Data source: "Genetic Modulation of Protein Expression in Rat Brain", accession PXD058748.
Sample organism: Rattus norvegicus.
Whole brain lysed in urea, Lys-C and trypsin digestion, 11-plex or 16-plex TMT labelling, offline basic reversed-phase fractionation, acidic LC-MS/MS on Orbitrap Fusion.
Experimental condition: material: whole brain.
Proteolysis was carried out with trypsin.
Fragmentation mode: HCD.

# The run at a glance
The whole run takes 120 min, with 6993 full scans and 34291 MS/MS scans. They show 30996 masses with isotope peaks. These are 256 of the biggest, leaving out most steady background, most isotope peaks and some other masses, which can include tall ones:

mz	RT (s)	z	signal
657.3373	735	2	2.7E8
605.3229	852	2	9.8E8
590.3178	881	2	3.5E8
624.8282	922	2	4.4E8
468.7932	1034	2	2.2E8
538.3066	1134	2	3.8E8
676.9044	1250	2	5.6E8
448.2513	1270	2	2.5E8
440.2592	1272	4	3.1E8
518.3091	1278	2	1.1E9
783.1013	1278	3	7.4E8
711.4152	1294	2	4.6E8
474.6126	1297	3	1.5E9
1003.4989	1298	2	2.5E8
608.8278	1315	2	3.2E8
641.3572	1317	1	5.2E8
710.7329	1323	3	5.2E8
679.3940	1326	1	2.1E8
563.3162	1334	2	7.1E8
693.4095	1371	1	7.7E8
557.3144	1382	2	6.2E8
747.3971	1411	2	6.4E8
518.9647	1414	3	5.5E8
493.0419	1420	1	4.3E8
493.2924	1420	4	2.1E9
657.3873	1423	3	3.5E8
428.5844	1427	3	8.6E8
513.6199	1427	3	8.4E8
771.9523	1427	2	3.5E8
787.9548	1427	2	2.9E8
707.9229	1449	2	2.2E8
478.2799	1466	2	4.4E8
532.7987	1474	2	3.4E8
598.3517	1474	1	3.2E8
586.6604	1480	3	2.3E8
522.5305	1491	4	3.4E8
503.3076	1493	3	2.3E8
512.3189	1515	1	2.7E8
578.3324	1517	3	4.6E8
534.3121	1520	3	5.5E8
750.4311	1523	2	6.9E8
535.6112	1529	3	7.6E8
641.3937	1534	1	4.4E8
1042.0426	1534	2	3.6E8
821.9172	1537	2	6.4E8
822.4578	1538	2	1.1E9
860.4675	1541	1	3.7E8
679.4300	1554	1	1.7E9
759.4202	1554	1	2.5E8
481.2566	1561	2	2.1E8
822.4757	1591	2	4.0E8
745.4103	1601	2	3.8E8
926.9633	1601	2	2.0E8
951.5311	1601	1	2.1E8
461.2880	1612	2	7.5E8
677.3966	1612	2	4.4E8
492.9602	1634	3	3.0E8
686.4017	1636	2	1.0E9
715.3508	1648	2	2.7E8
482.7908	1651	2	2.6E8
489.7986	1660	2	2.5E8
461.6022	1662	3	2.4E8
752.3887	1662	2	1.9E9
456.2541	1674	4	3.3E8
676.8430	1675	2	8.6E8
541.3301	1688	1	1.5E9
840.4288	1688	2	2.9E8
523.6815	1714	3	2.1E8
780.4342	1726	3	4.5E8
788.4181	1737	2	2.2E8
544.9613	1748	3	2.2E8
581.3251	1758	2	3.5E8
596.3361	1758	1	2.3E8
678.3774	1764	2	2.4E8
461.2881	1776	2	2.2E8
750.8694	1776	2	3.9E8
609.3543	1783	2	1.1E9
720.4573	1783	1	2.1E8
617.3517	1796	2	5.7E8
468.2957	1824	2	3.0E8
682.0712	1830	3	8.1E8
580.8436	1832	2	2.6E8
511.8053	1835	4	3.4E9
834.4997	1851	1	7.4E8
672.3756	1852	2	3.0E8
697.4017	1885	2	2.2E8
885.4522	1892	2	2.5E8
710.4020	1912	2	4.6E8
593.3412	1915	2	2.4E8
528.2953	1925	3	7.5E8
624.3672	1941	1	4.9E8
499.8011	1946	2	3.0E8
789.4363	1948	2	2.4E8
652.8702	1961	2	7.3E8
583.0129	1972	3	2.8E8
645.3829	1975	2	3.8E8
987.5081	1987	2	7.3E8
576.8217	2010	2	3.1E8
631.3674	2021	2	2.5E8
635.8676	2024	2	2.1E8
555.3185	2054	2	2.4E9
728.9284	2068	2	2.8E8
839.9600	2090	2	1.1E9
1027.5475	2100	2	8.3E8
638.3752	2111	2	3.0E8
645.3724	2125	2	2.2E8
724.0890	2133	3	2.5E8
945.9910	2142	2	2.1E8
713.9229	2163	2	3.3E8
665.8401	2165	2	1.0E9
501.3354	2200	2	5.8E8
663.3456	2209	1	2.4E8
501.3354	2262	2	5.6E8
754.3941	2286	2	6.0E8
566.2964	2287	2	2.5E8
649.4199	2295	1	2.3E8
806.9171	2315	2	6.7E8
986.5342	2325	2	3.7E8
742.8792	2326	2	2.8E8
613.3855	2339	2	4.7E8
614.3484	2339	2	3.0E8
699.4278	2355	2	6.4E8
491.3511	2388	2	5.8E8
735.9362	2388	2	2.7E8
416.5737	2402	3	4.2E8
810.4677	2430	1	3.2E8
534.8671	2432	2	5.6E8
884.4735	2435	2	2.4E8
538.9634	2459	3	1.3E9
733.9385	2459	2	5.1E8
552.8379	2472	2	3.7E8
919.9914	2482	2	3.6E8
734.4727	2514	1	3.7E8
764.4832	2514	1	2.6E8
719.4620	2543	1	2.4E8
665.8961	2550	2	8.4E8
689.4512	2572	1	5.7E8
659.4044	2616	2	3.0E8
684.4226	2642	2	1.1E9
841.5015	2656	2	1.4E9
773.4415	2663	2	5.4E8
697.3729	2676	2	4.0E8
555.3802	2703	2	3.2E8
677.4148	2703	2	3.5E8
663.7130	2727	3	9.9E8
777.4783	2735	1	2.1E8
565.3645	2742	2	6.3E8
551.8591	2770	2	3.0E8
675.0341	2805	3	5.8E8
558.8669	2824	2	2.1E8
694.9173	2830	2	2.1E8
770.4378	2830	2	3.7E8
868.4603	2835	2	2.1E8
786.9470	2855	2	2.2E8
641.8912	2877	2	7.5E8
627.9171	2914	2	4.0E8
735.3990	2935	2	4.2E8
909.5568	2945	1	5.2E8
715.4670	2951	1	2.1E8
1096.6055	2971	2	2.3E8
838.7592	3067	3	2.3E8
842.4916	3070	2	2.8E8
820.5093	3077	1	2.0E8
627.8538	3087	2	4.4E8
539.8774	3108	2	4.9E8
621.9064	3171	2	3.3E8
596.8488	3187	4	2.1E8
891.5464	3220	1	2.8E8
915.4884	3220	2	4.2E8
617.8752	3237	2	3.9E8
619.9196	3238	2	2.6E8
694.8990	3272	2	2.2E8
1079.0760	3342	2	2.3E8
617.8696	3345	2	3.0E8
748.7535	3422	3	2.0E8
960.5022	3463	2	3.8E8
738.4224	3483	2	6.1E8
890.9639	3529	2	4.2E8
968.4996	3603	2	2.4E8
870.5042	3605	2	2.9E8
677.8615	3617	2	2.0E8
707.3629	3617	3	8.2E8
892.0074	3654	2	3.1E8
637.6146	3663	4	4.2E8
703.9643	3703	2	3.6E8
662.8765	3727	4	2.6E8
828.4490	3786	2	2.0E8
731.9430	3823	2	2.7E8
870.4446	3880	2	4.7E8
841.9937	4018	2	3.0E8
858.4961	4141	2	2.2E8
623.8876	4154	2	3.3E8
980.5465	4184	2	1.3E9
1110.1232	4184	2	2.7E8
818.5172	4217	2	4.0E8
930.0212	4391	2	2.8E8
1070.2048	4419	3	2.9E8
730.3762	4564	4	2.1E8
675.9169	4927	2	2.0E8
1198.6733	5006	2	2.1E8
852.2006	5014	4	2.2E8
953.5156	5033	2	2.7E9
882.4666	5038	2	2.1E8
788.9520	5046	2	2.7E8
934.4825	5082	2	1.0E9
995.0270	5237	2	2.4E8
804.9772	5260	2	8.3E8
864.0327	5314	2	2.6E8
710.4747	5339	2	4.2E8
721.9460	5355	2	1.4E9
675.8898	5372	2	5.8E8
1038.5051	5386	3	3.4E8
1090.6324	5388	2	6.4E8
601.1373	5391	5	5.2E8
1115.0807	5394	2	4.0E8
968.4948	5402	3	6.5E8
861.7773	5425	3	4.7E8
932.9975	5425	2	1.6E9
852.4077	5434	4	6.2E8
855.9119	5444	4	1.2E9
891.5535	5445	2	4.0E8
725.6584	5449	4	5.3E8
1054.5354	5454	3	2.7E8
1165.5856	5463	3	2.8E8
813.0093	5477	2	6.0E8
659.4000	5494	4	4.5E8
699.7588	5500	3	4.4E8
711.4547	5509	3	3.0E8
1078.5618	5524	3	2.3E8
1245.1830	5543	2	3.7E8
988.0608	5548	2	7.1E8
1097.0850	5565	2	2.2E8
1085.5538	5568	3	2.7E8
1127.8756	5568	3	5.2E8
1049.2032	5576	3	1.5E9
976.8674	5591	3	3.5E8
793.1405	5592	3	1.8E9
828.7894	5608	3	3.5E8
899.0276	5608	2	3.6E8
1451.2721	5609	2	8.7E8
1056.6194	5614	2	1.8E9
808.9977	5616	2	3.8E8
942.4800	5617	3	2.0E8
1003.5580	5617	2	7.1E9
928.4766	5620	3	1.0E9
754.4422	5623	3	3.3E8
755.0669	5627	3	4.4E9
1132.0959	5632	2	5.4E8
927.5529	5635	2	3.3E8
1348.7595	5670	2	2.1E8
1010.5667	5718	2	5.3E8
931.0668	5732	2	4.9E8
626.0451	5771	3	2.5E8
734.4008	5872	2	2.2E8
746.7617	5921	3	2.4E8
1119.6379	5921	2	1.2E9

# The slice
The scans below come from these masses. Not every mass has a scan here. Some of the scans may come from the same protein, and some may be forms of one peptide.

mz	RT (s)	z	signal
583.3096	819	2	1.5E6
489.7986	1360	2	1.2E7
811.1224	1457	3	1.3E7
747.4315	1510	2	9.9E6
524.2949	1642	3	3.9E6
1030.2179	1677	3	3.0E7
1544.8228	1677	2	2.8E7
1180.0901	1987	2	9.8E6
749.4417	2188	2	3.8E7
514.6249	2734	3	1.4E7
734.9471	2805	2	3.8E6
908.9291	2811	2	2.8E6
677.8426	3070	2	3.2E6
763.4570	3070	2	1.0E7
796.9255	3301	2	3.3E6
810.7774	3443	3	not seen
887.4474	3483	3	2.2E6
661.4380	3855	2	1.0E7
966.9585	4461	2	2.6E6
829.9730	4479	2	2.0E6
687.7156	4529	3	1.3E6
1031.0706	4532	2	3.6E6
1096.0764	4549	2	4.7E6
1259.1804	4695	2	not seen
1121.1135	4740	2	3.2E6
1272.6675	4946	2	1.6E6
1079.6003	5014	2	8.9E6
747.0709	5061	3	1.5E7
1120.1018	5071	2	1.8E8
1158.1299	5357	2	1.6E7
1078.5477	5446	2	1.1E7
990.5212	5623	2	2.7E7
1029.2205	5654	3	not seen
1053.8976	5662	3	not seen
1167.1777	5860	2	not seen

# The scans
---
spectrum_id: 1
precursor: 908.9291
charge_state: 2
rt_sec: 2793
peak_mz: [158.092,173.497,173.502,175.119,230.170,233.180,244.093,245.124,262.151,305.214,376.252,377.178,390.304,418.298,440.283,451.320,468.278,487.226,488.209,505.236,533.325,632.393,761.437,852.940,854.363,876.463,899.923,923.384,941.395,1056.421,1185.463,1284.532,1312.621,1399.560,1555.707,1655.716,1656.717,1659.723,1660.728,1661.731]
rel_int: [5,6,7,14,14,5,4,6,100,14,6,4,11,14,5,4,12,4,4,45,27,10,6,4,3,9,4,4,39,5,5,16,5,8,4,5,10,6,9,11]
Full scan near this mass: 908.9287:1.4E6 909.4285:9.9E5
Putative peptide: [TMTpro]-LDVEDSSFDQDSR
Confidence: 99%
Source protein: Actin-binding LIM protein 2 (Ablim2, Q6KC51)
Assignments:
  158.092 y1-NH3
  175.119 y1
  244.093 DQ internal
  245.124 y2-NH3
  262.151 y2
  305.214 whole tag
  377.178 y3
  390.304 a1
  418.298 b1
  487.226 y4-H2O
  488.209 y4-NH3
  505.236 y4
  533.325 b2
  632.393 b3
  761.437 b4
  854.363 y7
  876.463 b5
  899.923 prec-H2O++
  923.384 y8-H2O
  941.395 y8
  1056.421 y9
  1185.463 y10
  1284.532 y11
  1312.621 b9
  1399.560 y12
  1555.707 b11

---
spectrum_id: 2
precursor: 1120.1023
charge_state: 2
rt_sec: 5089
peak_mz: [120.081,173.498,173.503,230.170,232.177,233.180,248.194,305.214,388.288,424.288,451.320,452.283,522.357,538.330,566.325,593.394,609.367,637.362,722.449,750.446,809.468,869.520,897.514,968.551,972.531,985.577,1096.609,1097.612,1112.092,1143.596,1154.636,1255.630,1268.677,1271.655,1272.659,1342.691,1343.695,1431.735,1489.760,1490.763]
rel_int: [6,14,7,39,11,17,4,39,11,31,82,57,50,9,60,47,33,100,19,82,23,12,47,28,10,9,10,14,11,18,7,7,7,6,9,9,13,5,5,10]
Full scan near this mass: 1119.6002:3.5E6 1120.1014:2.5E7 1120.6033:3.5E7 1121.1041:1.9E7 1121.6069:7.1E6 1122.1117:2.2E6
Putative peptide: [TMTpro]-FNALFAQGNYSEAAK[TMTpro]
Confidence: 99%
Source protein: Clathrin heavy chain 1 (Cltc, P11442)
Assignments:
  120.081 imm(F)
  305.214 whole tag
  424.288 a1
  451.320 y1
  452.283 b1
  522.357 y2
  538.330 a2
  566.325 b2
  593.394 y3
  609.367 a3
  637.362 b3
  722.449 a4
  750.446 b4
  809.468 y5
  869.520 a5
  897.514 b5
  968.551 b6
  972.531 y6
  1096.609 b7
  1097.612 b7 isotope
  1143.596 y8
  1271.655 y9
  1272.659 y9 isotope
  1342.691 y10
  1343.695 y10 isotope
  1489.760 y11

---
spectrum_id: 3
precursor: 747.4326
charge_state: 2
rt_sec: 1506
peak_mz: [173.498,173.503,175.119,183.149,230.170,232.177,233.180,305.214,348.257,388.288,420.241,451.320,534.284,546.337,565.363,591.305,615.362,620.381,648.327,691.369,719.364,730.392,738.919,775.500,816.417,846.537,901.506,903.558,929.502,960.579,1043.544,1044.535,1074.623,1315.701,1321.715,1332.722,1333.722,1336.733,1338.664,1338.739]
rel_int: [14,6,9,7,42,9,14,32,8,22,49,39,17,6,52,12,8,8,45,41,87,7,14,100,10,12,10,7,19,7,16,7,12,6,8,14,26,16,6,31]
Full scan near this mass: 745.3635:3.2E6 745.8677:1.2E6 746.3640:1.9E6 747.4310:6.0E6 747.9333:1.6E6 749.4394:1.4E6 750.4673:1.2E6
Putative peptide: [TMTpro]-DNGGAPINK[TMTpro]
Confidence: 99%
Source protein: Fibronectin type III domain containing 3a (Fndc3a, A0A8I6AXU9)
Assignments:
  305.214 whole tag
  420.241 b1
  451.320 y1
  534.284 b2
  565.363 y2
  591.305 b3
  648.327 b4
  691.369 a5
  719.364 b5
  738.919 prec-NH3++
  775.500 y4
  816.417 b6
  846.537 y5
  901.506 a7
  903.558 y6
  929.502 b7
  960.579 y7
  1043.544 b8
  1074.623 y8

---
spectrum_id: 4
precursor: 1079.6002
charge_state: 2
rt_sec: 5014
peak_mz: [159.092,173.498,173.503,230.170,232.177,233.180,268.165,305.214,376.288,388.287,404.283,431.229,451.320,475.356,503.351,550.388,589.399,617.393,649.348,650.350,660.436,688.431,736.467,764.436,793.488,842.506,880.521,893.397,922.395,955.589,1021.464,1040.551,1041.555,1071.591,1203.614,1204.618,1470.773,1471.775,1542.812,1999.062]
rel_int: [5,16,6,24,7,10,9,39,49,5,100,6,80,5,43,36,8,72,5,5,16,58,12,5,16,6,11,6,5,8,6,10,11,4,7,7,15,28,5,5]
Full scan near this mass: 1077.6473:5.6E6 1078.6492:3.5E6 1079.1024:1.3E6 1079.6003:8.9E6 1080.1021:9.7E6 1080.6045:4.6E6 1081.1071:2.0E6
Putative peptide: [TMTpro]-VVNAPGLYC[Carbamidomethyl]SGWVK[TMTpro]
Confidence: 99%
Source protein: NADPH:adrenodoxin oxidoreductase, mitochondrial (Fdxr, P56522)
Assignments:
  159.092 imm(W)
  268.165 PGL internal
  305.214 whole tag
  376.288 a1
  404.283 b1
  431.229 PGLY internal
  451.320 y1
  475.356 a2
  503.351 b2
  550.388 y2
  589.399 a3
  617.393 b3
  660.436 a4
  688.431 b4
  736.467 y3
  793.488 y4
  842.506 b6
  880.521 y5
  955.589 b7
  1040.551 y6
  1041.555 y6 isotope
  1203.614 y7
  1204.618 y7 isotope
  1470.773 y10

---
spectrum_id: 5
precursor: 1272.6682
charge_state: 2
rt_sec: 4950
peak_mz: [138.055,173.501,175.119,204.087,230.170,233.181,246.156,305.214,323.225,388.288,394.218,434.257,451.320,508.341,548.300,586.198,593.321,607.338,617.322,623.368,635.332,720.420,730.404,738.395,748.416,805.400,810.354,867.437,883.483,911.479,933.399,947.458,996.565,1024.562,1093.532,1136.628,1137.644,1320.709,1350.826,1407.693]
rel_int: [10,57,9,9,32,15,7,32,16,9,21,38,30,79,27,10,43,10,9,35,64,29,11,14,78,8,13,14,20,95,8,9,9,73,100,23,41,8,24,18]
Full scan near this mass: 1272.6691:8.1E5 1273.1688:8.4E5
Putative peptide: [TMTpro]-ENSIYLIGGSIPEEDDGK[TMTpro]
Confidence: 99%
Source protein: Omega-amidase NIT2 (Nit2, Q497B0)
Assignments:
  305.214 whole tag
  434.257 b1
  451.320 y1
  508.341 y2
  548.300 b2
  586.198 PEEDD internal
  607.338 a3
  617.322 b3-H2O
  623.368 y3
  635.332 b3
  720.420 a4
  730.404 b4-H2O
  738.395 y4
  748.416 b4
  867.437 y5
  883.483 a5
  911.479 b5
  996.565 a6
  1024.562 b6
  1093.532 y7
  1137.644 b7
  1320.709 b10-H2O
  1407.693 y11

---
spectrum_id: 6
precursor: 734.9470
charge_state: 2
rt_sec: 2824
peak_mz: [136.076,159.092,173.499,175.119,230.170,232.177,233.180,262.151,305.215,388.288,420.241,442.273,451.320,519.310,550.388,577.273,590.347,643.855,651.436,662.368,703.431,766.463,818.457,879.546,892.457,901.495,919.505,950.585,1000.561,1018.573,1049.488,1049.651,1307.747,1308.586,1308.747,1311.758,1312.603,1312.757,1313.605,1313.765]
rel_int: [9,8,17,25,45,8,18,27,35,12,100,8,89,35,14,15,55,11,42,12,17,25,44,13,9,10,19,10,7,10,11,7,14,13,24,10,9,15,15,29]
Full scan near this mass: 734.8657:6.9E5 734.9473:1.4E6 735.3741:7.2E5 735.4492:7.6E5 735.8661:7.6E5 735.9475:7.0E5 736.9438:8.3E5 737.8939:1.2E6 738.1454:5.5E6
Putative peptide: [TMTpro]-DVAIDTVK[TMTpro]
Confidence: 99%
Source protein: Synaptojanin-2 (Synj2, O55207)
Assignments:
  305.215 whole tag
  420.241 b1
  451.320 y1
  519.310 b2
  550.388 y2
  590.347 b3
  651.436 y3
  703.431 b4
  766.463 y4
  818.457 b5
  879.546 y5
  901.495 b6-H2O
  919.505 b6
  950.585 y6
  1000.561 b7-H2O
  1018.573 b7
  1049.651 y7

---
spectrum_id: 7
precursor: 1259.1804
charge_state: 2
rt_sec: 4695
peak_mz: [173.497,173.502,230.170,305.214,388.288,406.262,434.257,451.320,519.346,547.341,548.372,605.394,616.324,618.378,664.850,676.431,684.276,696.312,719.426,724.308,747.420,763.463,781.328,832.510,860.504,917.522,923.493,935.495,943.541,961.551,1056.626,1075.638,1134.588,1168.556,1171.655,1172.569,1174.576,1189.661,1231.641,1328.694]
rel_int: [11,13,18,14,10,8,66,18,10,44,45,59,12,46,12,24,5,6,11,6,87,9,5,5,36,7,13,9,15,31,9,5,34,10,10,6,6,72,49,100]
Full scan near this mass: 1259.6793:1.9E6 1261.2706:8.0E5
Putative peptide: [TMTpro]-ELAEITLDPPPNC[Carbamidomethyl]SAGPK[TMTpro]
Confidence: 99%
Source protein: E2 ubiquitin-conjugating enzyme (Ube2e3, F7F5A1)
Assignments:
  305.214 whole tag
  406.262 a1
  434.257 b1
  451.320 y1
  519.346 a2
  547.341 b2
  548.372 y2
  605.394 y3
  616.324 y9++
  618.378 b3
  664.850 y10++
  676.431 y4
  719.426 a4
  747.420 b4
  763.463 y5
  832.510 a5
  860.504 b5
  923.493 y6
  943.541 b6-H2O
  961.551 b6
  1056.626 b7-H2O
  1134.588 y8
  1171.655 b8-H2O
  1189.661 b8
  1231.641 y9
  1328.694 y10

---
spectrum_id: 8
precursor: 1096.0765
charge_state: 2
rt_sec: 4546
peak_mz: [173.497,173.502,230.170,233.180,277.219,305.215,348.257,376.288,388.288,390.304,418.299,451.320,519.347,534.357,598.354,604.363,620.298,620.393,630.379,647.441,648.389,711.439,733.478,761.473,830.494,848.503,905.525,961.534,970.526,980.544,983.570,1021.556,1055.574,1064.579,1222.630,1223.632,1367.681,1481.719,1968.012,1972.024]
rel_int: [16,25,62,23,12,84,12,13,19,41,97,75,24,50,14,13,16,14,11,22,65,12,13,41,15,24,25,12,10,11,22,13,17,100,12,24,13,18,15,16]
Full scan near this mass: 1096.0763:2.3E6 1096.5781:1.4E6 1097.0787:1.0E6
Putative peptide: [TMTpro]-LTELSMQDEELM[Oxidation]K[TMTpro]
Confidence: 99%
Source protein: Mitochondrial import inner membrane translocase subunit Tim10 (Timm10, P62074)
Assignments:
  305.215 whole tag
  390.304 a1
  418.299 b1
  451.320 y1
  519.347 b2
  534.357 y2-CH4SO
  598.354 y2
  620.393 a3
  630.379 b3-H2O
  647.441 y3-CH4SO
  648.389 b3
  711.439 y3
  733.478 a4
  761.473 b4
  830.494 b5-H2O
  848.503 b5
  905.525 y5-CH4SO
  961.534 b6-H2O
  1222.630 b8

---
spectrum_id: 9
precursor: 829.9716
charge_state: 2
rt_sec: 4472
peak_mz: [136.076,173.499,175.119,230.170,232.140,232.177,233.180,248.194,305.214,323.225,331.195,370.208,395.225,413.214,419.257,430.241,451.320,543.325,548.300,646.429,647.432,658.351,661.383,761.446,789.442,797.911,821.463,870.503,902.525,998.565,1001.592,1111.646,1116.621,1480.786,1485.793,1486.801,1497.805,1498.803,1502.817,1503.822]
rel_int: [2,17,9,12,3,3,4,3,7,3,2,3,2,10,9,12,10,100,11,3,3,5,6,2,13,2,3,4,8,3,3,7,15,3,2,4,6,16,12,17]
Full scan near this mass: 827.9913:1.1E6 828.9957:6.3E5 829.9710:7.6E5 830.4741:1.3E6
Putative peptide: [TMTpro]-NELQLVDLPTGR
Confidence: 99%
Source protein: WD repeat domain 11 (Wdr11, A0A8I6ACB1)
Assignments:
  175.119 y1
  232.140 y2
  305.214 whole tag
  370.208 y7-H2O++
  413.214 y4-NH3
  419.257 b1
  430.241 y4
  543.325 y5
  548.300 b2
  658.351 y6
  661.383 b3
  761.446 a4
  789.442 b4
  821.463 prec-NH3++
  870.503 y8
  902.525 b5
  998.565 y9
  1001.592 b6
  1111.646 y10
  1116.621 b7

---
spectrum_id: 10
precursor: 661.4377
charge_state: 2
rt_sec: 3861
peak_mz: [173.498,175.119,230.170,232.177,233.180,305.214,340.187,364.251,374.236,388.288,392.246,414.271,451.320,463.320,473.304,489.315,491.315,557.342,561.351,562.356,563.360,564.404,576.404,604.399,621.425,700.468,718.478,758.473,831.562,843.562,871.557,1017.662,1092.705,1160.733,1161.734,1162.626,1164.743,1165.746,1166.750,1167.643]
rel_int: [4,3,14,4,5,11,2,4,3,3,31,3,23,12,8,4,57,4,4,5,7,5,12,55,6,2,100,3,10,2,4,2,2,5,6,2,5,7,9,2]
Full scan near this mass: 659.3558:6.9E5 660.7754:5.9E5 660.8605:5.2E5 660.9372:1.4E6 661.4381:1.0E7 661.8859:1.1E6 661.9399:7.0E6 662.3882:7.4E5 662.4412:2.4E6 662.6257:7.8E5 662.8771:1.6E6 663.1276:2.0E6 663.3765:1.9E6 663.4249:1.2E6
Putative peptide: [TMTpro]-SVIPGLK[TMTpro]
Confidence: 60%
Competing matches: [TMTpro]-SVLPGLK[TMTpro], 35%
Mass alone cannot separate the I and L versions.
Source protein: Sodium channel protein type 1 subunit alpha (Scn1a, P04774) (or a close relative)
Assignments under the best match:
  305.214 whole tag
  364.251 a1
  392.246 b1
  451.320 y1
  463.320 a2
  473.304 b2-H2O
  491.315 b2
  564.404 y2
  576.404 a3
  604.399 b3
  621.425 y3
  700.468 y4-H2O
  718.478 y4
  758.473 b5
  831.562 y5
  843.562 a6
  871.557 b6

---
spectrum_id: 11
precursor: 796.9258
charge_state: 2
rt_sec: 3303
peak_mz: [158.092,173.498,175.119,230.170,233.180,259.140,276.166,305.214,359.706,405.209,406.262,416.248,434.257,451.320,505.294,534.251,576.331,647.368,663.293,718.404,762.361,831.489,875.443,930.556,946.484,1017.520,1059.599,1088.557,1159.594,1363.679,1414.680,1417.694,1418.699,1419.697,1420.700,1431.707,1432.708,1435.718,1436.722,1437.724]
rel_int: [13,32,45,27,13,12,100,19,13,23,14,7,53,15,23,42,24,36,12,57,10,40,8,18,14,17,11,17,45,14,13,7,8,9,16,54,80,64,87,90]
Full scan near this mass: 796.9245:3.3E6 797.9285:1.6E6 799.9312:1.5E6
Putative peptide: [TMTpro]-EAAAALVEEETR
Confidence: 99%
Source protein: Pre-mRNA-splicing factor SPF27 (Bcas2, F7F5E6)
Assignments:
  158.092 y1-NH3
  175.119 y1
  259.140 y2-NH3
  276.166 y2
  305.214 whole tag
  405.209 y3
  406.262 a1
  434.257 b1
  505.294 b2
  534.251 y4
  576.331 b3
  647.368 b4
  663.293 y5
  718.404 b5
  762.361 y6
  831.489 b6
  875.443 y7
  930.556 b7
  946.484 y8
  1017.520 y9
  1059.599 b8
  1088.557 y10
  1159.594 y11

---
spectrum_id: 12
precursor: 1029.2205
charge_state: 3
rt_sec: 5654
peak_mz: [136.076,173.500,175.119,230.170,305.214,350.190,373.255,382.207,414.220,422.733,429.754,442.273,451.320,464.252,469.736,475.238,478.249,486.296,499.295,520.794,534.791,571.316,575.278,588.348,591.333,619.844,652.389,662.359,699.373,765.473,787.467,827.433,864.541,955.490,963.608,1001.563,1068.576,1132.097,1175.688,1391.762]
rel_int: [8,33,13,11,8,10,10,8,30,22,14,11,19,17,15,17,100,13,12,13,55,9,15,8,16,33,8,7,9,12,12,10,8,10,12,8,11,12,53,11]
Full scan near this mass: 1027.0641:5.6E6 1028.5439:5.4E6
Putative peptide: [TMTpro]-HEQQQLLGVEEVTDPDVVLHNLLR
Confidence: 99%
Source protein: Deubiquitinating protein VCPIP1 (Vcpip1, Q8CF97)
Assignments:
  175.119 y1
  305.214 whole tag
  350.190 b3++
  414.220 b4++
  442.273 b1
  469.736 b5-NH3++
  478.249 b5++
  534.791 b6++
  571.316 b2
  588.348 y10++
  591.333 b7++
  619.844 b8++
  652.389 y5
  699.373 b3
  765.473 y6
  827.433 b4
  864.541 y7
  955.490 b5
  963.608 y8
  1068.576 b6
  1175.688 y10
  1391.762 y12

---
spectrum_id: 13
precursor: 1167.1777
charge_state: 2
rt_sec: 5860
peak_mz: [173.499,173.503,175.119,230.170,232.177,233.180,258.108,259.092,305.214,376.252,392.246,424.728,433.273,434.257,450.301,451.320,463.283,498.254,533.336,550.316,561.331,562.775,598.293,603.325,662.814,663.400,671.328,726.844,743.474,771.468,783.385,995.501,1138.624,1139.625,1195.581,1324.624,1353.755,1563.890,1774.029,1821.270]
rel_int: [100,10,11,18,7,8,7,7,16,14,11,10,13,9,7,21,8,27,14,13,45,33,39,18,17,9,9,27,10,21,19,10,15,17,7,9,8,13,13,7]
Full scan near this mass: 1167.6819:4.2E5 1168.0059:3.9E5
Putative peptide: [TMTpro]-AGQPLPLTLPPELVPPSFR
Confidence: 90%
Source protein: Intersectin 2 (Itsn2, A0A8I6A8K6)
Assignments:
  175.119 y1
  305.214 whole tag
  376.252 b1
  433.273 b2
  533.336 a3
  561.331 b3
  603.325 y5
  743.474 a5
  771.468 b5
  1138.624 y10
  1139.625 y10 isotope

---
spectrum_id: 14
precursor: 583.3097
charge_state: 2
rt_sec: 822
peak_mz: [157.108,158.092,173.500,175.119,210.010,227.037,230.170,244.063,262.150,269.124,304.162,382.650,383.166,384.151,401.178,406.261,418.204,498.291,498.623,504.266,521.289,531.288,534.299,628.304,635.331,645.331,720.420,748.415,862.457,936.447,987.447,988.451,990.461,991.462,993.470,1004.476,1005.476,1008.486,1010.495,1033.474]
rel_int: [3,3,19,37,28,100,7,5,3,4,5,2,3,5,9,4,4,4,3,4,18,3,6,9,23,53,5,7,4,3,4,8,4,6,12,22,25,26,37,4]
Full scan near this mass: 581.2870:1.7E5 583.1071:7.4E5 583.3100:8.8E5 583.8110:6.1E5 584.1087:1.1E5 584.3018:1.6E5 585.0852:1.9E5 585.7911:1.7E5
Putative peptide: [TMTpro]-TDNINER
Confidence: 99%
Source protein: Intersectin 2 (Itsn2, A0A8I6A8K6)
Assignments:
  157.108 y1-H2O
  158.092 y1-NH3
  175.119 y1
  304.162 y2
  401.178 y3-NH3
  406.261 b1
  418.204 y3
  521.289 b2
  531.288 y4
  628.304 y5-NH3
  635.331 b3
  645.331 y5
  720.420 a4
  748.415 b4
  862.457 b5

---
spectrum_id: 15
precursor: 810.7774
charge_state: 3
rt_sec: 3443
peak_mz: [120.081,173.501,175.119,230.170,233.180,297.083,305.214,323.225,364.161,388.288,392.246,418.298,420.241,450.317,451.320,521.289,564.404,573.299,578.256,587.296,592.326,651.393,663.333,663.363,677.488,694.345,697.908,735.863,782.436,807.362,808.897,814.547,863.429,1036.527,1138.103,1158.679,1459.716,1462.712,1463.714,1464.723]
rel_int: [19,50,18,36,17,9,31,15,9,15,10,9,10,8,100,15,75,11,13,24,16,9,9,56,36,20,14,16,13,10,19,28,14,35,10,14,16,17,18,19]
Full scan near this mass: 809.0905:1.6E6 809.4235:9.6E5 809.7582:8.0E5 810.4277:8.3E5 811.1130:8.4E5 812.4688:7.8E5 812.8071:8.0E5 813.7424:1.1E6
Putative peptide: [TMTpro]-SEAAFPEHVDTQHLIK[TMTpro]
Confidence: 99%
Source protein: Tetratricopeptide repeat domain 8 (Ttc8, A0A8I5ZJC8)
Assignments:
  120.081 imm(F)
  305.214 whole tag
  364.161 PEH internal
  392.246 b1
  451.320 y1
  521.289 b2
  564.404 y2
  578.256 PEHVD internal
  587.296 b8++
  592.326 b3
  663.363 b4
  677.488 y3
  694.345 b10++
  697.908 y9++
  735.863 b11-H2O++
  808.897 b12++
  814.547 y4
  1036.527 b7
  1158.679 y7

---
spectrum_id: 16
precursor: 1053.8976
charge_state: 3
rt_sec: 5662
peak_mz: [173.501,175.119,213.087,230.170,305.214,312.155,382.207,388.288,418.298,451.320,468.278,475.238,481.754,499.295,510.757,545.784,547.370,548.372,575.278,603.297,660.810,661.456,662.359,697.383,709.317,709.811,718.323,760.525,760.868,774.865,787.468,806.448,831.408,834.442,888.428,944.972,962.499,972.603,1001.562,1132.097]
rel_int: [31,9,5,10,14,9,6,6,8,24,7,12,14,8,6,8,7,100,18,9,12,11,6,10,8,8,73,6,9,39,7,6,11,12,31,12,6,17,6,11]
Putative peptide: [TMTpro]-YTQHQQDDDLLNLIDAPDVLPK[TMTpro]
Confidence: 99%
Source protein: Rhophilin-2 (Rhpn2, D4A8N7)
Assignments:
  213.087 PD internal
  305.214 whole tag
  312.155 PDV internal
  451.320 y1
  468.278 b1
  481.754 b5++
  545.784 b6++
  548.372 y2
  603.297 b7++
  660.810 b8++
  661.456 y3
  697.383 b3
  709.317 b9-H2O++
  709.811 b9-NH3++
  718.323 b9++
  760.525 y4
  774.865 b10++
  806.448 a4
  831.408 b11++
  834.442 b4
  888.428 b12++
  944.972 b13++
  962.499 b5
  972.603 y6

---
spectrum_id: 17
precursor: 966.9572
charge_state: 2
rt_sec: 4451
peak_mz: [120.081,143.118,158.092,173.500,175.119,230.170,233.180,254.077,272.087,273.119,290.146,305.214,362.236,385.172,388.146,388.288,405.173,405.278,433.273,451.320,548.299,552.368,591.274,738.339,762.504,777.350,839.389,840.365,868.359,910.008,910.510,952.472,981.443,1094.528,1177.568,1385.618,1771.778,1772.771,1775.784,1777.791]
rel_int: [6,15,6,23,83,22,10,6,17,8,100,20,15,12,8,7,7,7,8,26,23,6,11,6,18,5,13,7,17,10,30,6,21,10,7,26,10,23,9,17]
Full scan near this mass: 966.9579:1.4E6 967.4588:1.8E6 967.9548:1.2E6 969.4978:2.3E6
Putative peptide: [TMTpro]-GADC[Carbamidomethyl]C[Carbamidomethyl]LLTFSVDDR
Confidence: 99%
Source protein: small monomeric GTPase (Rab9b, D3ZP15)
Assignments:
  120.081 imm(F)
  158.092 y1-NH3
  175.119 y1
  273.119 y2-NH3
  290.146 y2
  305.214 whole tag
  362.236 b1
  388.146 y3-NH3
  405.173 y3
  405.278 a2
  433.273 b2
  548.299 b3
  591.274 y5
  738.339 y6
  839.389 y7
  840.365 a5
  868.359 b5
  952.472 y8
  981.443 b6
  1094.528 b7
  1177.568 b8-H2O
  1385.618 y11

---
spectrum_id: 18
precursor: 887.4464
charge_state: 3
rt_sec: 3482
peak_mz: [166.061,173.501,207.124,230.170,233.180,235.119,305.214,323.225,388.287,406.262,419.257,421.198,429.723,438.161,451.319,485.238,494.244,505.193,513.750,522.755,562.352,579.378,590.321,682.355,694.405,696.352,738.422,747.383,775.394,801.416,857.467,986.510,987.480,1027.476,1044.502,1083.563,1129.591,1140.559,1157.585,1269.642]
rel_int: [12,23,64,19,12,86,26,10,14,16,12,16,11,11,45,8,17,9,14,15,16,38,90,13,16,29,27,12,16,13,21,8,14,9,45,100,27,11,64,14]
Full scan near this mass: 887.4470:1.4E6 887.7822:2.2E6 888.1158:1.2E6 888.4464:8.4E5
Putative peptide: [TMTpro]-NGNPNGEGLPHWPEYDQK[TMTpro]
Confidence: 99%
Source protein: Carboxylesterase type B domain-containing protein (A0ABK0L1Y3)
Assignments:
  207.124 PH-CO internal
  235.119 PH internal
  305.214 whole tag
  419.257 b1
  421.198 PHW internal
  451.319 y1
  505.193 PEYD internal
  562.352 y2-NH3
  579.378 y2
  590.321 b3
  694.405 y3
  696.352 b11++
  801.416 b5
  857.467 y4
  986.510 y5
  987.480 b7
  1027.476 b8-NH3
  1044.502 b8
  1083.563 y6
  1129.591 a9
  1140.559 b9-NH3
  1157.585 b9
  1269.642 y7

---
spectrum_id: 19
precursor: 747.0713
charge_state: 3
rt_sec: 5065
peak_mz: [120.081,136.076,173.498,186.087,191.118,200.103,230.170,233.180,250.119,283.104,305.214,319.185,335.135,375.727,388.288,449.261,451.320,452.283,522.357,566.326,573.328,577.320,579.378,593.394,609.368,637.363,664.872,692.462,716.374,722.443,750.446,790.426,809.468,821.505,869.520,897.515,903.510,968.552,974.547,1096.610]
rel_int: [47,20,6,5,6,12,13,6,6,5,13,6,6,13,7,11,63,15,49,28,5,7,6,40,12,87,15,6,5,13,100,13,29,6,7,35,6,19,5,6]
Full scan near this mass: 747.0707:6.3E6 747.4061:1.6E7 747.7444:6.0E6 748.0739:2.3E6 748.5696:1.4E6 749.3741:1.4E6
The same neutral mass as scan 2, in a different charge state and at about the same time. Shared peaks include that scan's b4, b5, b6, b7, y1, y2, y3 and y5.
Putative peptide: [TMTpro]-FNALFAQGNYSEAAK[TMTpro]
Confidence: 99%
Source protein: Clathrin heavy chain 1 (Cltc, P11442)
Assignments:
  120.081 imm(F)
  136.076 imm(Y)
  186.087 NA internal
  200.103 AQ internal
  305.214 whole tag
  335.135 GNY internal
  451.320 y1
  452.283 b1
  522.357 y2
  566.326 b2
  593.394 y3
  609.368 a3
  637.363 b3
  722.443 y4
  750.446 b4
  809.468 y5
  869.520 a5
  897.515 b5
  968.552 b6
  1096.610 b7

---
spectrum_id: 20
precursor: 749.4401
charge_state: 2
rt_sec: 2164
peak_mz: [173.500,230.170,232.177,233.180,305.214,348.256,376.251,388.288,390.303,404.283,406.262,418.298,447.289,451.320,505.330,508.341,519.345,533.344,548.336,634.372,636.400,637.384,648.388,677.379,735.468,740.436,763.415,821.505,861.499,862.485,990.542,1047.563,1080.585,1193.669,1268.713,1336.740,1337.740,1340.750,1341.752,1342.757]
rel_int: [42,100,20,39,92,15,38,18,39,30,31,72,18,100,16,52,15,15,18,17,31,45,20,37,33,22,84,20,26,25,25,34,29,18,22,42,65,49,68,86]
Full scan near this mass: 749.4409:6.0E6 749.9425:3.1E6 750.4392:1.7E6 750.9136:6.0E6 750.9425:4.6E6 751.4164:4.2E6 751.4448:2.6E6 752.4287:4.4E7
Putative peptide: [TMTpro]-AATEALGEK[TMTpro]
Confidence: 75%
Competing matches: [TMTpro]-AATEALEGK[TMTpro], 5%; none of these, 20%
The peaks leave doubt about the order of one residue pair.
Source protein: Myosin phosphatase Rho interacting protein (Mprip, A0A0G2JUR5), if the peptide is right
Assignments under the best match:
  305.214 whole tag
  348.256 a1
  376.251 b1
  447.289 b2
  451.320 y1
  548.336 b3
  637.384 y3
  677.379 b4
  740.436 prec-H2O++
  821.505 y5
  861.499 b6
  1047.563 b8

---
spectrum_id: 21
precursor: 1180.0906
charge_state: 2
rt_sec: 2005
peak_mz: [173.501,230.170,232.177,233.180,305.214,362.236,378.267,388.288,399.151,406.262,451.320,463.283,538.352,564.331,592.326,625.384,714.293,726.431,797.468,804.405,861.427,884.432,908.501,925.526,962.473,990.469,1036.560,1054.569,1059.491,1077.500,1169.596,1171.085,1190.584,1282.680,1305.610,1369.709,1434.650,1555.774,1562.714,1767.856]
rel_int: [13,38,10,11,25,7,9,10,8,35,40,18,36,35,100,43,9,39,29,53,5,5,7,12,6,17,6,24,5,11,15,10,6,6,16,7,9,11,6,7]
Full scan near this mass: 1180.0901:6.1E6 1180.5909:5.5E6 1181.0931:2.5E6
Putative peptide: [TMTpro]-TGEPDGESLDEQATSSK[TMTpro]
Confidence: 99%
Source protein: CDC42 effector protein (Rho GTPase binding) 4 (Predicted), isoform CRA_a (Cdc42ep4, A0A8I5Y758)
Assignments:
  305.214 whole tag
  378.267 a1
  399.151 GEPD internal
  406.262 b1
  451.320 y1
  463.283 b2
  538.352 y2
  564.331 a3
  592.326 b3
  625.384 y3
  726.431 y4
  797.468 y5
  804.405 b5
  861.427 b6
  884.432 y14++
  908.501 y6-NH3
  925.526 y6
  962.473 a7
  990.469 b7
  1036.560 y7-H2O
  1054.569 y7
  1059.491 b8-H2O
  1077.500 b8
  1169.596 y8
  1171.085 prec-H2O++
  1190.584 b9
  1282.680 y9
  1305.610 b10
  1369.709 y10
  1434.650 b11
  1555.774 y12
  1562.714 b12
  1767.856 y14

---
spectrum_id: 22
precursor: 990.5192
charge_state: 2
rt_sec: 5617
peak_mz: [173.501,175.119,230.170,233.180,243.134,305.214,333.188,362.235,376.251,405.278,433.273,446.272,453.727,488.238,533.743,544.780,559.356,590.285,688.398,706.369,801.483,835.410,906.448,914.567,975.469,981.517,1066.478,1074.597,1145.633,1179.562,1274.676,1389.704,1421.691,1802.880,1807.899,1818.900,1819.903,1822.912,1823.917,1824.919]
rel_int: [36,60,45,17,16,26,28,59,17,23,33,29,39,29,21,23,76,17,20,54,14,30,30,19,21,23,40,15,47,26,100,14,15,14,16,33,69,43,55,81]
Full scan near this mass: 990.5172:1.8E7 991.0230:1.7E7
Putative peptide: [TMTpro]-GAGTDEAC[Carbamidomethyl]LIEILASR
Confidence: 99%
Source protein: Annexin (Anxa11, F7FLB7)
Assignments:
  175.119 y1
  243.134 IE internal
  305.214 whole tag
  333.188 y3
  362.235 b1
  405.278 a2
  433.273 b2
  446.272 y4
  559.356 y5
  688.398 y6
  706.369 b5
  801.483 y7
  835.410 b6
  906.448 b7
  914.567 y8
  981.517 prec-H2O++
  1066.478 b8
  1074.597 y9
  1145.633 y10
  1179.562 b9
  1274.676 y11
  1389.704 y12
  1421.691 b11

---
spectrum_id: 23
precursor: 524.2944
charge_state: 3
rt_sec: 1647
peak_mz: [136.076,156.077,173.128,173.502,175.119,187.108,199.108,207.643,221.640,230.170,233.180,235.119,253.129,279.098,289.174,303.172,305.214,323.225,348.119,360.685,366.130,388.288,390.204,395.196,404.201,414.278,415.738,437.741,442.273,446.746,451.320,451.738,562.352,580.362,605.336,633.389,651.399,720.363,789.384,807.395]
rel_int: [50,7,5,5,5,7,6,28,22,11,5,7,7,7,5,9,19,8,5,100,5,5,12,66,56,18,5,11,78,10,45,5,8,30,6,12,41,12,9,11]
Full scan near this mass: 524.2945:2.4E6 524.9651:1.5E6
Putative peptide: [TMTpro]-HYDSIAEK[TMTpro]
Confidence: 99%
Source protein: Adaptor-related protein complex 1 associated regulatory protein (Ap1ar, F1M9P0)
Assignments:
  136.076 imm(Y)
  221.640 b1++
  279.098 YD internal
  303.172 b2++
  305.214 whole tag
  348.119 YDS-H2O internal
  360.685 b3++
  366.130 YDS internal
  395.196 b4-H2O++
  404.201 b4++
  414.278 a1
  442.273 b1
  451.320 y1
  451.738 b5-H2O++
  562.352 y2-H2O
  580.362 y2
  605.336 b2
  633.389 y3-H2O
  651.399 y3
  720.363 b3
  789.384 b4-H2O
  807.395 b4

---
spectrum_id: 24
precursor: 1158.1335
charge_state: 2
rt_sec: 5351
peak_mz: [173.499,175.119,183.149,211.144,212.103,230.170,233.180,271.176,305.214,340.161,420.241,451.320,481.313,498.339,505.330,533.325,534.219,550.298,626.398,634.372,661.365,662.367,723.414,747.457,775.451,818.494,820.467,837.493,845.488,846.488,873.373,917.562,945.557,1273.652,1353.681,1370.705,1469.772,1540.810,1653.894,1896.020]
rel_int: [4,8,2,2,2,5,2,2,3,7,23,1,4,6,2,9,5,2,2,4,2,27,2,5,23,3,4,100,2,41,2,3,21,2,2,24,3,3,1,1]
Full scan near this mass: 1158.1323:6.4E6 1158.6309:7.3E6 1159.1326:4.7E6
Putative peptide: [TMTpro]-DLELAVPGTYDPNQPIIR
Confidence: 99%
Source protein: Serine/threonine-protein kinase mTOR (Mtor, P42346)
Assignments:
  175.119 y1
  183.149 PI-CO internal
  211.144 PI internal
  212.103 PN internal
  271.176 y2-NH3
  305.214 whole tag
  340.161 PNQ internal
  420.241 b1
  481.313 y4-NH3
  498.339 y4
  505.330 a2
  533.325 b2
  534.219 PGTYD internal
  550.298 PNQPI internal
  626.398 y5
  634.372 a3
  662.367 b3
  723.414 y6-NH3
  747.457 a4
  775.451 b4
  818.494 a5
  820.467 y7-NH3
  837.493 y7
  846.488 b5
  917.562 a6
  945.557 b6
  1273.652 y11
  1353.681 y12-NH3
  1370.705 y12
  1469.772 y13
  1540.810 y14
  1653.894 y15
  1896.020 y17

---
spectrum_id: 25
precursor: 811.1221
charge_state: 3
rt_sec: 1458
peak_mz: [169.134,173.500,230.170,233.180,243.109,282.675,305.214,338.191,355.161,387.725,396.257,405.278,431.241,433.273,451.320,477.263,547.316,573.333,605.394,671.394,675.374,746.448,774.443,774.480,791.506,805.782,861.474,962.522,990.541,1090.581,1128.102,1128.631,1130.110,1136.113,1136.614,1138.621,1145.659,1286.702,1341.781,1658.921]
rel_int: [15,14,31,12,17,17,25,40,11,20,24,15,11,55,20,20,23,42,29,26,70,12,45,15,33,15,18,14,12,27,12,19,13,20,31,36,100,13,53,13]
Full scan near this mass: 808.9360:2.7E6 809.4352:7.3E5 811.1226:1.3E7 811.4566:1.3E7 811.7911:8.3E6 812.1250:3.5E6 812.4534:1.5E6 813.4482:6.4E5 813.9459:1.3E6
Putative peptide: [TMTpro]-QNQVSTQPVPQEPSRK[TMTpro]
Confidence: 99%
Source protein: Catenin delta 2 (Ctnnd2, F1M787)
Assignments:
  243.109 NQ internal
  305.214 whole tag
  355.161 PQE internal
  396.257 y4++
  405.278 a1
  433.273 b1
  451.320 y1
  547.316 b2
  573.333 y7++
  671.394 y9++
  675.374 b3
  746.448 a4
  774.443 b4
  774.480 y4-NH3
  791.506 y4
  861.474 b5
  962.522 b6
  1090.581 b7
  1128.631 y7-NH3
  1145.659 y7
  1286.702 b9
  1341.781 y9

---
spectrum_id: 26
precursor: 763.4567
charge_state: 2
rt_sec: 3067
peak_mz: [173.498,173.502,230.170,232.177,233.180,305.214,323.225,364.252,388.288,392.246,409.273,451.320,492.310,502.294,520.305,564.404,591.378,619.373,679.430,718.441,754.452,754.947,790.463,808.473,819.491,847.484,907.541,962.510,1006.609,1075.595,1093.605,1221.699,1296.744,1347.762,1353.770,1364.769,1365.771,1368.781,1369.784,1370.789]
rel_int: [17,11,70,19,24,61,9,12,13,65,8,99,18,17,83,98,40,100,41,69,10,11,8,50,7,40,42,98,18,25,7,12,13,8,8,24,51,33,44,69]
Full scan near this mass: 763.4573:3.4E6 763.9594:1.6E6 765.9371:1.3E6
Putative peptide: [TMTpro]-SQVVEDLK[TMTpro]
Confidence: 99%
Source protein: Dishevelled associated activator of morphogenesis 2 (Daam2, A0A0G2K988)
Assignments:
  305.214 whole tag
  364.252 a1
  392.246 b1
  451.320 y1
  492.310 a2
  502.294 b2-H2O
  520.305 b2
  564.404 y2
  591.378 a3
  619.373 b3
  679.430 y3
  718.441 b4
  754.452 prec-H2O++
  754.947 prec-NH3++
  790.463 y4-H2O
  808.473 y4
  819.491 a5
  847.484 b5
  907.541 y5
  962.510 b6
  1006.609 y6
  1075.595 b7

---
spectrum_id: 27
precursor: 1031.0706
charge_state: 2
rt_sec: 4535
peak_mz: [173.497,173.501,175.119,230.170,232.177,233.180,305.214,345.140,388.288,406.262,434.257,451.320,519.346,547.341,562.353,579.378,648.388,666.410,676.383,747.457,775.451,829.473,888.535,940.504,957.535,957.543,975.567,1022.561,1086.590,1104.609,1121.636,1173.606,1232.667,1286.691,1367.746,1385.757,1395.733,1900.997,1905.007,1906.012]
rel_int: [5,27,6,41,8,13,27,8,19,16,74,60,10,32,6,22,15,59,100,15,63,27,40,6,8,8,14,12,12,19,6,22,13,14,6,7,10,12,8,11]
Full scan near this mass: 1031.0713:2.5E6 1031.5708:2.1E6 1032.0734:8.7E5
Putative peptide: [TMTpro]-ELEVLSEQYSQK[TMTpro]
Confidence: 99%
Source protein: Myosin phosphatase Rho interacting protein (Mprip, A0A0G2JUR5)
Assignments:
  305.214 whole tag
  345.140 SEQ internal
  406.262 a1
  434.257 b1
  451.320 y1
  519.346 a2
  547.341 b2
  562.353 y2-NH3
  579.378 y2
  648.388 a3
  666.410 y3
  676.383 b3
  747.457 a4
  775.451 b4
  829.473 y4
  888.535 b5
  940.504 y5-NH3
  957.535 y5
  975.567 b6
  1022.561 prec-NH3++
  1104.609 b7
  1173.606 y7
  1232.667 b8
  1286.691 y8
  1367.746 y9-H2O
  1385.757 y9
  1395.733 b9

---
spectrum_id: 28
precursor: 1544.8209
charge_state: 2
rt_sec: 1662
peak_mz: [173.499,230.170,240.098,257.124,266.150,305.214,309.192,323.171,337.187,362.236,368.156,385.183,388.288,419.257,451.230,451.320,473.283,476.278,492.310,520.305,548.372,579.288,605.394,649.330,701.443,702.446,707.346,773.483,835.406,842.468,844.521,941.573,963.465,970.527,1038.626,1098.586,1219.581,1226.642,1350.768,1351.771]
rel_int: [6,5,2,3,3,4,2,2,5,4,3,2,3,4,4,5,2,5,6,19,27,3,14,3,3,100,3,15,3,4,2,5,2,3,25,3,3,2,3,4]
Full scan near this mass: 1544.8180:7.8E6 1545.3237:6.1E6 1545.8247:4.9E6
Putative peptide: [TMTpro]-GGTPPQQQQQQQQPGASPPAAPGPK[TMTpro]
Confidence: 99%
Source protein: glutaminase (Gls, A0A0G2K1T0)
Assignments:
  257.124 QQ internal
  266.150 PPA internal
  305.214 whole tag
  323.171 PPQ internal
  337.187 PPAA internal
  362.236 b1
  385.183 QQQ internal
  419.257 b2
  451.230 PPQQ internal
  451.320 y1
  492.310 a3
  520.305 b3
  548.372 y2
  579.288 PPQQQ internal
  605.394 y3
  702.446 y4
  707.346 PPQQQQ internal
  773.483 y5
  842.468 b6
  844.521 y6
  941.573 y7
  970.527 b7
  1038.626 y8
  1098.586 b8
  1226.642 b9
  1350.768 y12
  1351.771 y12 isotope

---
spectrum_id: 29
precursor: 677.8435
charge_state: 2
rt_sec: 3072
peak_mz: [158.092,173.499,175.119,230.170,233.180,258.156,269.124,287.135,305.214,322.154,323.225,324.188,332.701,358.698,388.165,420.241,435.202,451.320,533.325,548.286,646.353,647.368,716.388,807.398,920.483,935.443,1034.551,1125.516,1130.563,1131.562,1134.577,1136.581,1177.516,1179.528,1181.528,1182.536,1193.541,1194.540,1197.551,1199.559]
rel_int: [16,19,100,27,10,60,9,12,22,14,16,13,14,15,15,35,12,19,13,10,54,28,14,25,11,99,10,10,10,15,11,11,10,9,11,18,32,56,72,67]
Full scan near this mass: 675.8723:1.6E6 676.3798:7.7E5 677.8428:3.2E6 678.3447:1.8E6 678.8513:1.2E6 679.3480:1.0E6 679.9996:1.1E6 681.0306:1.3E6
Putative peptide: [TMTpro]-DLNC[Carbamidomethyl]LMER
Confidence: 99%
Source protein: TIAM Rac1 associated GEF 1 (Tiam1, A0ABK0LCY7)
Assignments:
  158.092 y1-NH3
  175.119 y1
  287.135 y2-NH3
  305.214 whole tag
  388.165 LNC[Carbamidomethyl] internal
  420.241 b1
  435.202 y3
  533.325 b2
  548.286 y4
  647.368 b3
  807.398 b4
  920.483 b5
  935.443 y7

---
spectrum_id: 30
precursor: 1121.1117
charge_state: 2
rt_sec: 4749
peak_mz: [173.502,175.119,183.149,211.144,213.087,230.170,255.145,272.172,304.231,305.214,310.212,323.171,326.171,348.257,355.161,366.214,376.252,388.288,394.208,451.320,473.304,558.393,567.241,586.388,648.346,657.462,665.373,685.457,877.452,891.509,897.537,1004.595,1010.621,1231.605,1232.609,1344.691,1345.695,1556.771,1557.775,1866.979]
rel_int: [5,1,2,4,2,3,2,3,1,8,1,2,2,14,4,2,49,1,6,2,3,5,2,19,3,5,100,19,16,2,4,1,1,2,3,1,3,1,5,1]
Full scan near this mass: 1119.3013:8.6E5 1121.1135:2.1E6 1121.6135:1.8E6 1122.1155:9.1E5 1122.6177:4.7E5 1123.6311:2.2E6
Putative peptide: [TMTpro]-APLVPDIPAADPDPGPAAPR
Confidence: 99%
Source protein: N-terminal EF-hand calcium-binding protein 2 (Necab2, F1LQY6)
Assignments:
  175.119 y1
  183.149 PL-CO internal
  211.144 PL internal
  213.087 PD internal
  255.145 y2-NH3
  272.172 y2
  305.214 whole tag
  310.212 PLV internal
  323.171 PGPA internal
  326.171 PDI internal
  348.257 a1
  355.161 PAAD internal
  376.252 b1
  394.208 PGPAA internal
  473.304 b2
  558.393 a3
  567.241 PAADPD internal
  586.388 b3
  648.346 y7-NH3
  657.462 a4
  665.373 y7
  685.457 b4
  877.452 y9
  897.537 b6
  1010.621 b7
  1231.605 y13
  1232.609 y13 isotope
  1344.691 y14
  1556.771 y16

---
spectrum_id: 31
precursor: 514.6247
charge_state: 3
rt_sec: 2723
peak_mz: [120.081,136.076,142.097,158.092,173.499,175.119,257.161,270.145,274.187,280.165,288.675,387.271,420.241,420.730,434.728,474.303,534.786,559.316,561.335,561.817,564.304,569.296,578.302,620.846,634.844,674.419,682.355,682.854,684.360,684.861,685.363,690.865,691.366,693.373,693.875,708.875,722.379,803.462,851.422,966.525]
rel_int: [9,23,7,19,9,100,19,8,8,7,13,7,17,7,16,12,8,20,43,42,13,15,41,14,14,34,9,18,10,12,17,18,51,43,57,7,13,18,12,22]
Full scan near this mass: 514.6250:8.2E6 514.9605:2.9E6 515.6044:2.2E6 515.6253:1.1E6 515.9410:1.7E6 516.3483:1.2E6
Putative peptide: [TMTpro]-DRYEISSLVR
Confidence: 99%
Source protein: Aggrecan core protein (Acan, P07897)
Assignments:
  136.076 imm(Y)
  158.092 y1-NH3
  175.119 y1
  257.161 y2-NH3
  274.187 y2
  288.675 b2++
  387.271 y3
  420.241 b1
  434.728 b4++
  474.303 y4
  534.786 b6++
  559.316 b2-NH3
  561.335 y5
  561.817 y9++
  569.296 b7-H2O++
  578.302 b7++
  634.844 b8++
  674.419 y6
  722.379 b3-NH3
  803.462 y7
  851.422 b4-NH3
  966.525 y8

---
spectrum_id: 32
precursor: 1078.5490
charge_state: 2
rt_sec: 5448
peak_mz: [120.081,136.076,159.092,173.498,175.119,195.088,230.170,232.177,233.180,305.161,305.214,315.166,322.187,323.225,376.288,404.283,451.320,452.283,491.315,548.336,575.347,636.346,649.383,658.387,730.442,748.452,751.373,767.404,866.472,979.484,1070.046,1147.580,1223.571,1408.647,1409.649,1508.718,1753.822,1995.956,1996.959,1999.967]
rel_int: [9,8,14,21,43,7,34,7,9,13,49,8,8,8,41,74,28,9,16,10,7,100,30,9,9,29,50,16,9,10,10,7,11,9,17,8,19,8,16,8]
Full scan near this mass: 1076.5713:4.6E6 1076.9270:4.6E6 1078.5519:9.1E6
Putative peptide: [TMTpro]-VSGTVWNEIDDSQVFR
Confidence: 99%
Source protein: Dishevelled associated activator of morphogenesis 2 (Daam2, A0A0G2K988)
Assignments:
  120.081 imm(F)
  159.092 imm(W)
  175.119 y1
  305.161 y2-NH3
  305.214 whole tag
  315.166 SQV internal
  322.187 y2
  376.288 a1
  404.283 b1
  491.315 b2
  548.336 b3
  636.346 y5
  649.383 b4
  730.442 b5-H2O
  748.452 b5
  751.373 y6
  979.484 y8
  1070.046 prec-NH3++
  1408.647 y11

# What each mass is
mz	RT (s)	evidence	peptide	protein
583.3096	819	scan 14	[TMTpro]-TDNINER	Itsn2
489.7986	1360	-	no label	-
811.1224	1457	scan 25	[TMTpro]-QNQVSTQPVPQEPSRK[TMTpro]	Ctnnd2
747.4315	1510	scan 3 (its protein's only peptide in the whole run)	[TMTpro]-DNGGAPINK[TMTpro]	Fndc3a (rests on one peptide)
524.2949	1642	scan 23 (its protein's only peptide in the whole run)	[TMTpro]-HYDSIAEK[TMTpro]	Ap1ar (rests on one peptide)
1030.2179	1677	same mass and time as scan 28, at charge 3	[TMTpro]-GGTPPQQQQQQQQPGASPPAAPGPK[TMTpro]	Gls
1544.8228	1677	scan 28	[TMTpro]-GGTPPQQQQQQQQPGASPPAAPGPK[TMTpro]	Gls
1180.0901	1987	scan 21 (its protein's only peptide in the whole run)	[TMTpro]-TGEPDGESLDEQATSSK[TMTpro]	Cdc42ep4 (rests on one peptide)
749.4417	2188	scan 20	[TMTpro]-AATEALGEK[TMTpro] (uncertain)	Mprip, if the peptide is right
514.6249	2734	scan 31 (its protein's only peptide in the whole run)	[TMTpro]-DRYEISSLVR	Acan (rests on one peptide)
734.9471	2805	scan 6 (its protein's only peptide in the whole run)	[TMTpro]-DVAIDTVK[TMTpro]	Synj2 (rests on one peptide)
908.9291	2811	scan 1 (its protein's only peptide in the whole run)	[TMTpro]-LDVEDSSFDQDSR	Ablim2 (rests on one peptide)
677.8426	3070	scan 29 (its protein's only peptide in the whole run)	[TMTpro]-DLNC[Carbamidomethyl]LMER	Tiam1 (rests on one peptide)
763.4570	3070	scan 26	[TMTpro]-SQVVEDLK[TMTpro]	Daam2
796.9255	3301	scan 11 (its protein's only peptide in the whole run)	[TMTpro]-EAAAALVEEETR	Bcas2 (rests on one peptide)
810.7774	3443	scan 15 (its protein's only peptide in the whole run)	[TMTpro]-SEAAFPEHVDTQHLIK[TMTpro]	Ttc8 (rests on one peptide)
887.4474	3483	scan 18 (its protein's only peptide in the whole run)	[TMTpro]-NGNPNGEGLPHWPEYDQK[TMTpro]	Carboxylesterase type B domain-containing protein (A0ABK0L1Y3) (rests on one peptide)
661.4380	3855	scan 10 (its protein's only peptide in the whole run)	[TMTpro]-SVIPGLK[TMTpro] (I or L uncertain)	Scn1a (or a close relative) (rests on one peptide)
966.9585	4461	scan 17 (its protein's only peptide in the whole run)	[TMTpro]-GADC[Carbamidomethyl]C[Carbamidomethyl]LLTFSVDDR	Rab9b (rests on one peptide)
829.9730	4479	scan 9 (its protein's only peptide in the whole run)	[TMTpro]-NELQLVDLPTGR	Wdr11 (rests on one peptide)
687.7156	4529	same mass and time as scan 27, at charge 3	[TMTpro]-ELEVLSEQYSQK[TMTpro]	Mprip
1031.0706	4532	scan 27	[TMTpro]-ELEVLSEQYSQK[TMTpro]	Mprip
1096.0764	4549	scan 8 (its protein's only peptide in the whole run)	[TMTpro]-LTELSMQDEELM[Oxidation]K[TMTpro]	Timm10 (rests on one peptide)
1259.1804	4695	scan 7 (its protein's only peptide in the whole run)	[TMTpro]-ELAEITLDPPPNC[Carbamidomethyl]SAGPK[TMTpro]	Ube2e3 (rests on one peptide)
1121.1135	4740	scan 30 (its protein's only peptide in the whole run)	[TMTpro]-APLVPDIPAADPDPGPAAPR	Necab2 (rests on one peptide)
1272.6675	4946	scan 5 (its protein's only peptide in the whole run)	[TMTpro]-ENSIYLIGGSIPEEDDGK[TMTpro]	Nit2 (rests on one peptide)
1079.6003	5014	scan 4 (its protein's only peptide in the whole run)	[TMTpro]-VVNAPGLYC[Carbamidomethyl]SGWVK[TMTpro]	Fdxr (rests on one peptide)
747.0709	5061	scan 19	[TMTpro]-FNALFAQGNYSEAAK[TMTpro]	Cltc
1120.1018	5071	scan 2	[TMTpro]-FNALFAQGNYSEAAK[TMTpro]	Cltc
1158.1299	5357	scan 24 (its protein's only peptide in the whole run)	[TMTpro]-DLELAVPGTYDPNQPIIR	Mtor (rests on one peptide)
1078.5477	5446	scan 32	[TMTpro]-VSGTVWNEIDDSQVFR	Daam2
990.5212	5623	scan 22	[TMTpro]-GAGTDEAC[Carbamidomethyl]LIEILASR	Anxa11
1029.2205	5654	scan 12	[TMTpro]-HEQQQLLGVEEVTDPDVVLHNLLR	Vcpip1
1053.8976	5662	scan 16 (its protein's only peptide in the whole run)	[TMTpro]-YTQHQQDDDLLNLIDAPDVLPK[TMTpro]	Rhpn2 (rests on one peptide)
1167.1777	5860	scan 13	[TMTpro]-AGQPLPLTLPPELVPPSFR	Itsn2

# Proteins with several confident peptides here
- Scans 13 and 14: 2 peptides of Intersectin 2 (Itsn2, A0A8I6A8K6). These scans cover residues 315-333 and 1545-1551 of its 1716 residues.
- Scans 26 and 32: 2 peptides of Dishevelled associated activator of morphogenesis 2 (Daam2, A0A0G2K988). These scans cover residues 127-134 and 618-633 of its 1115 residues.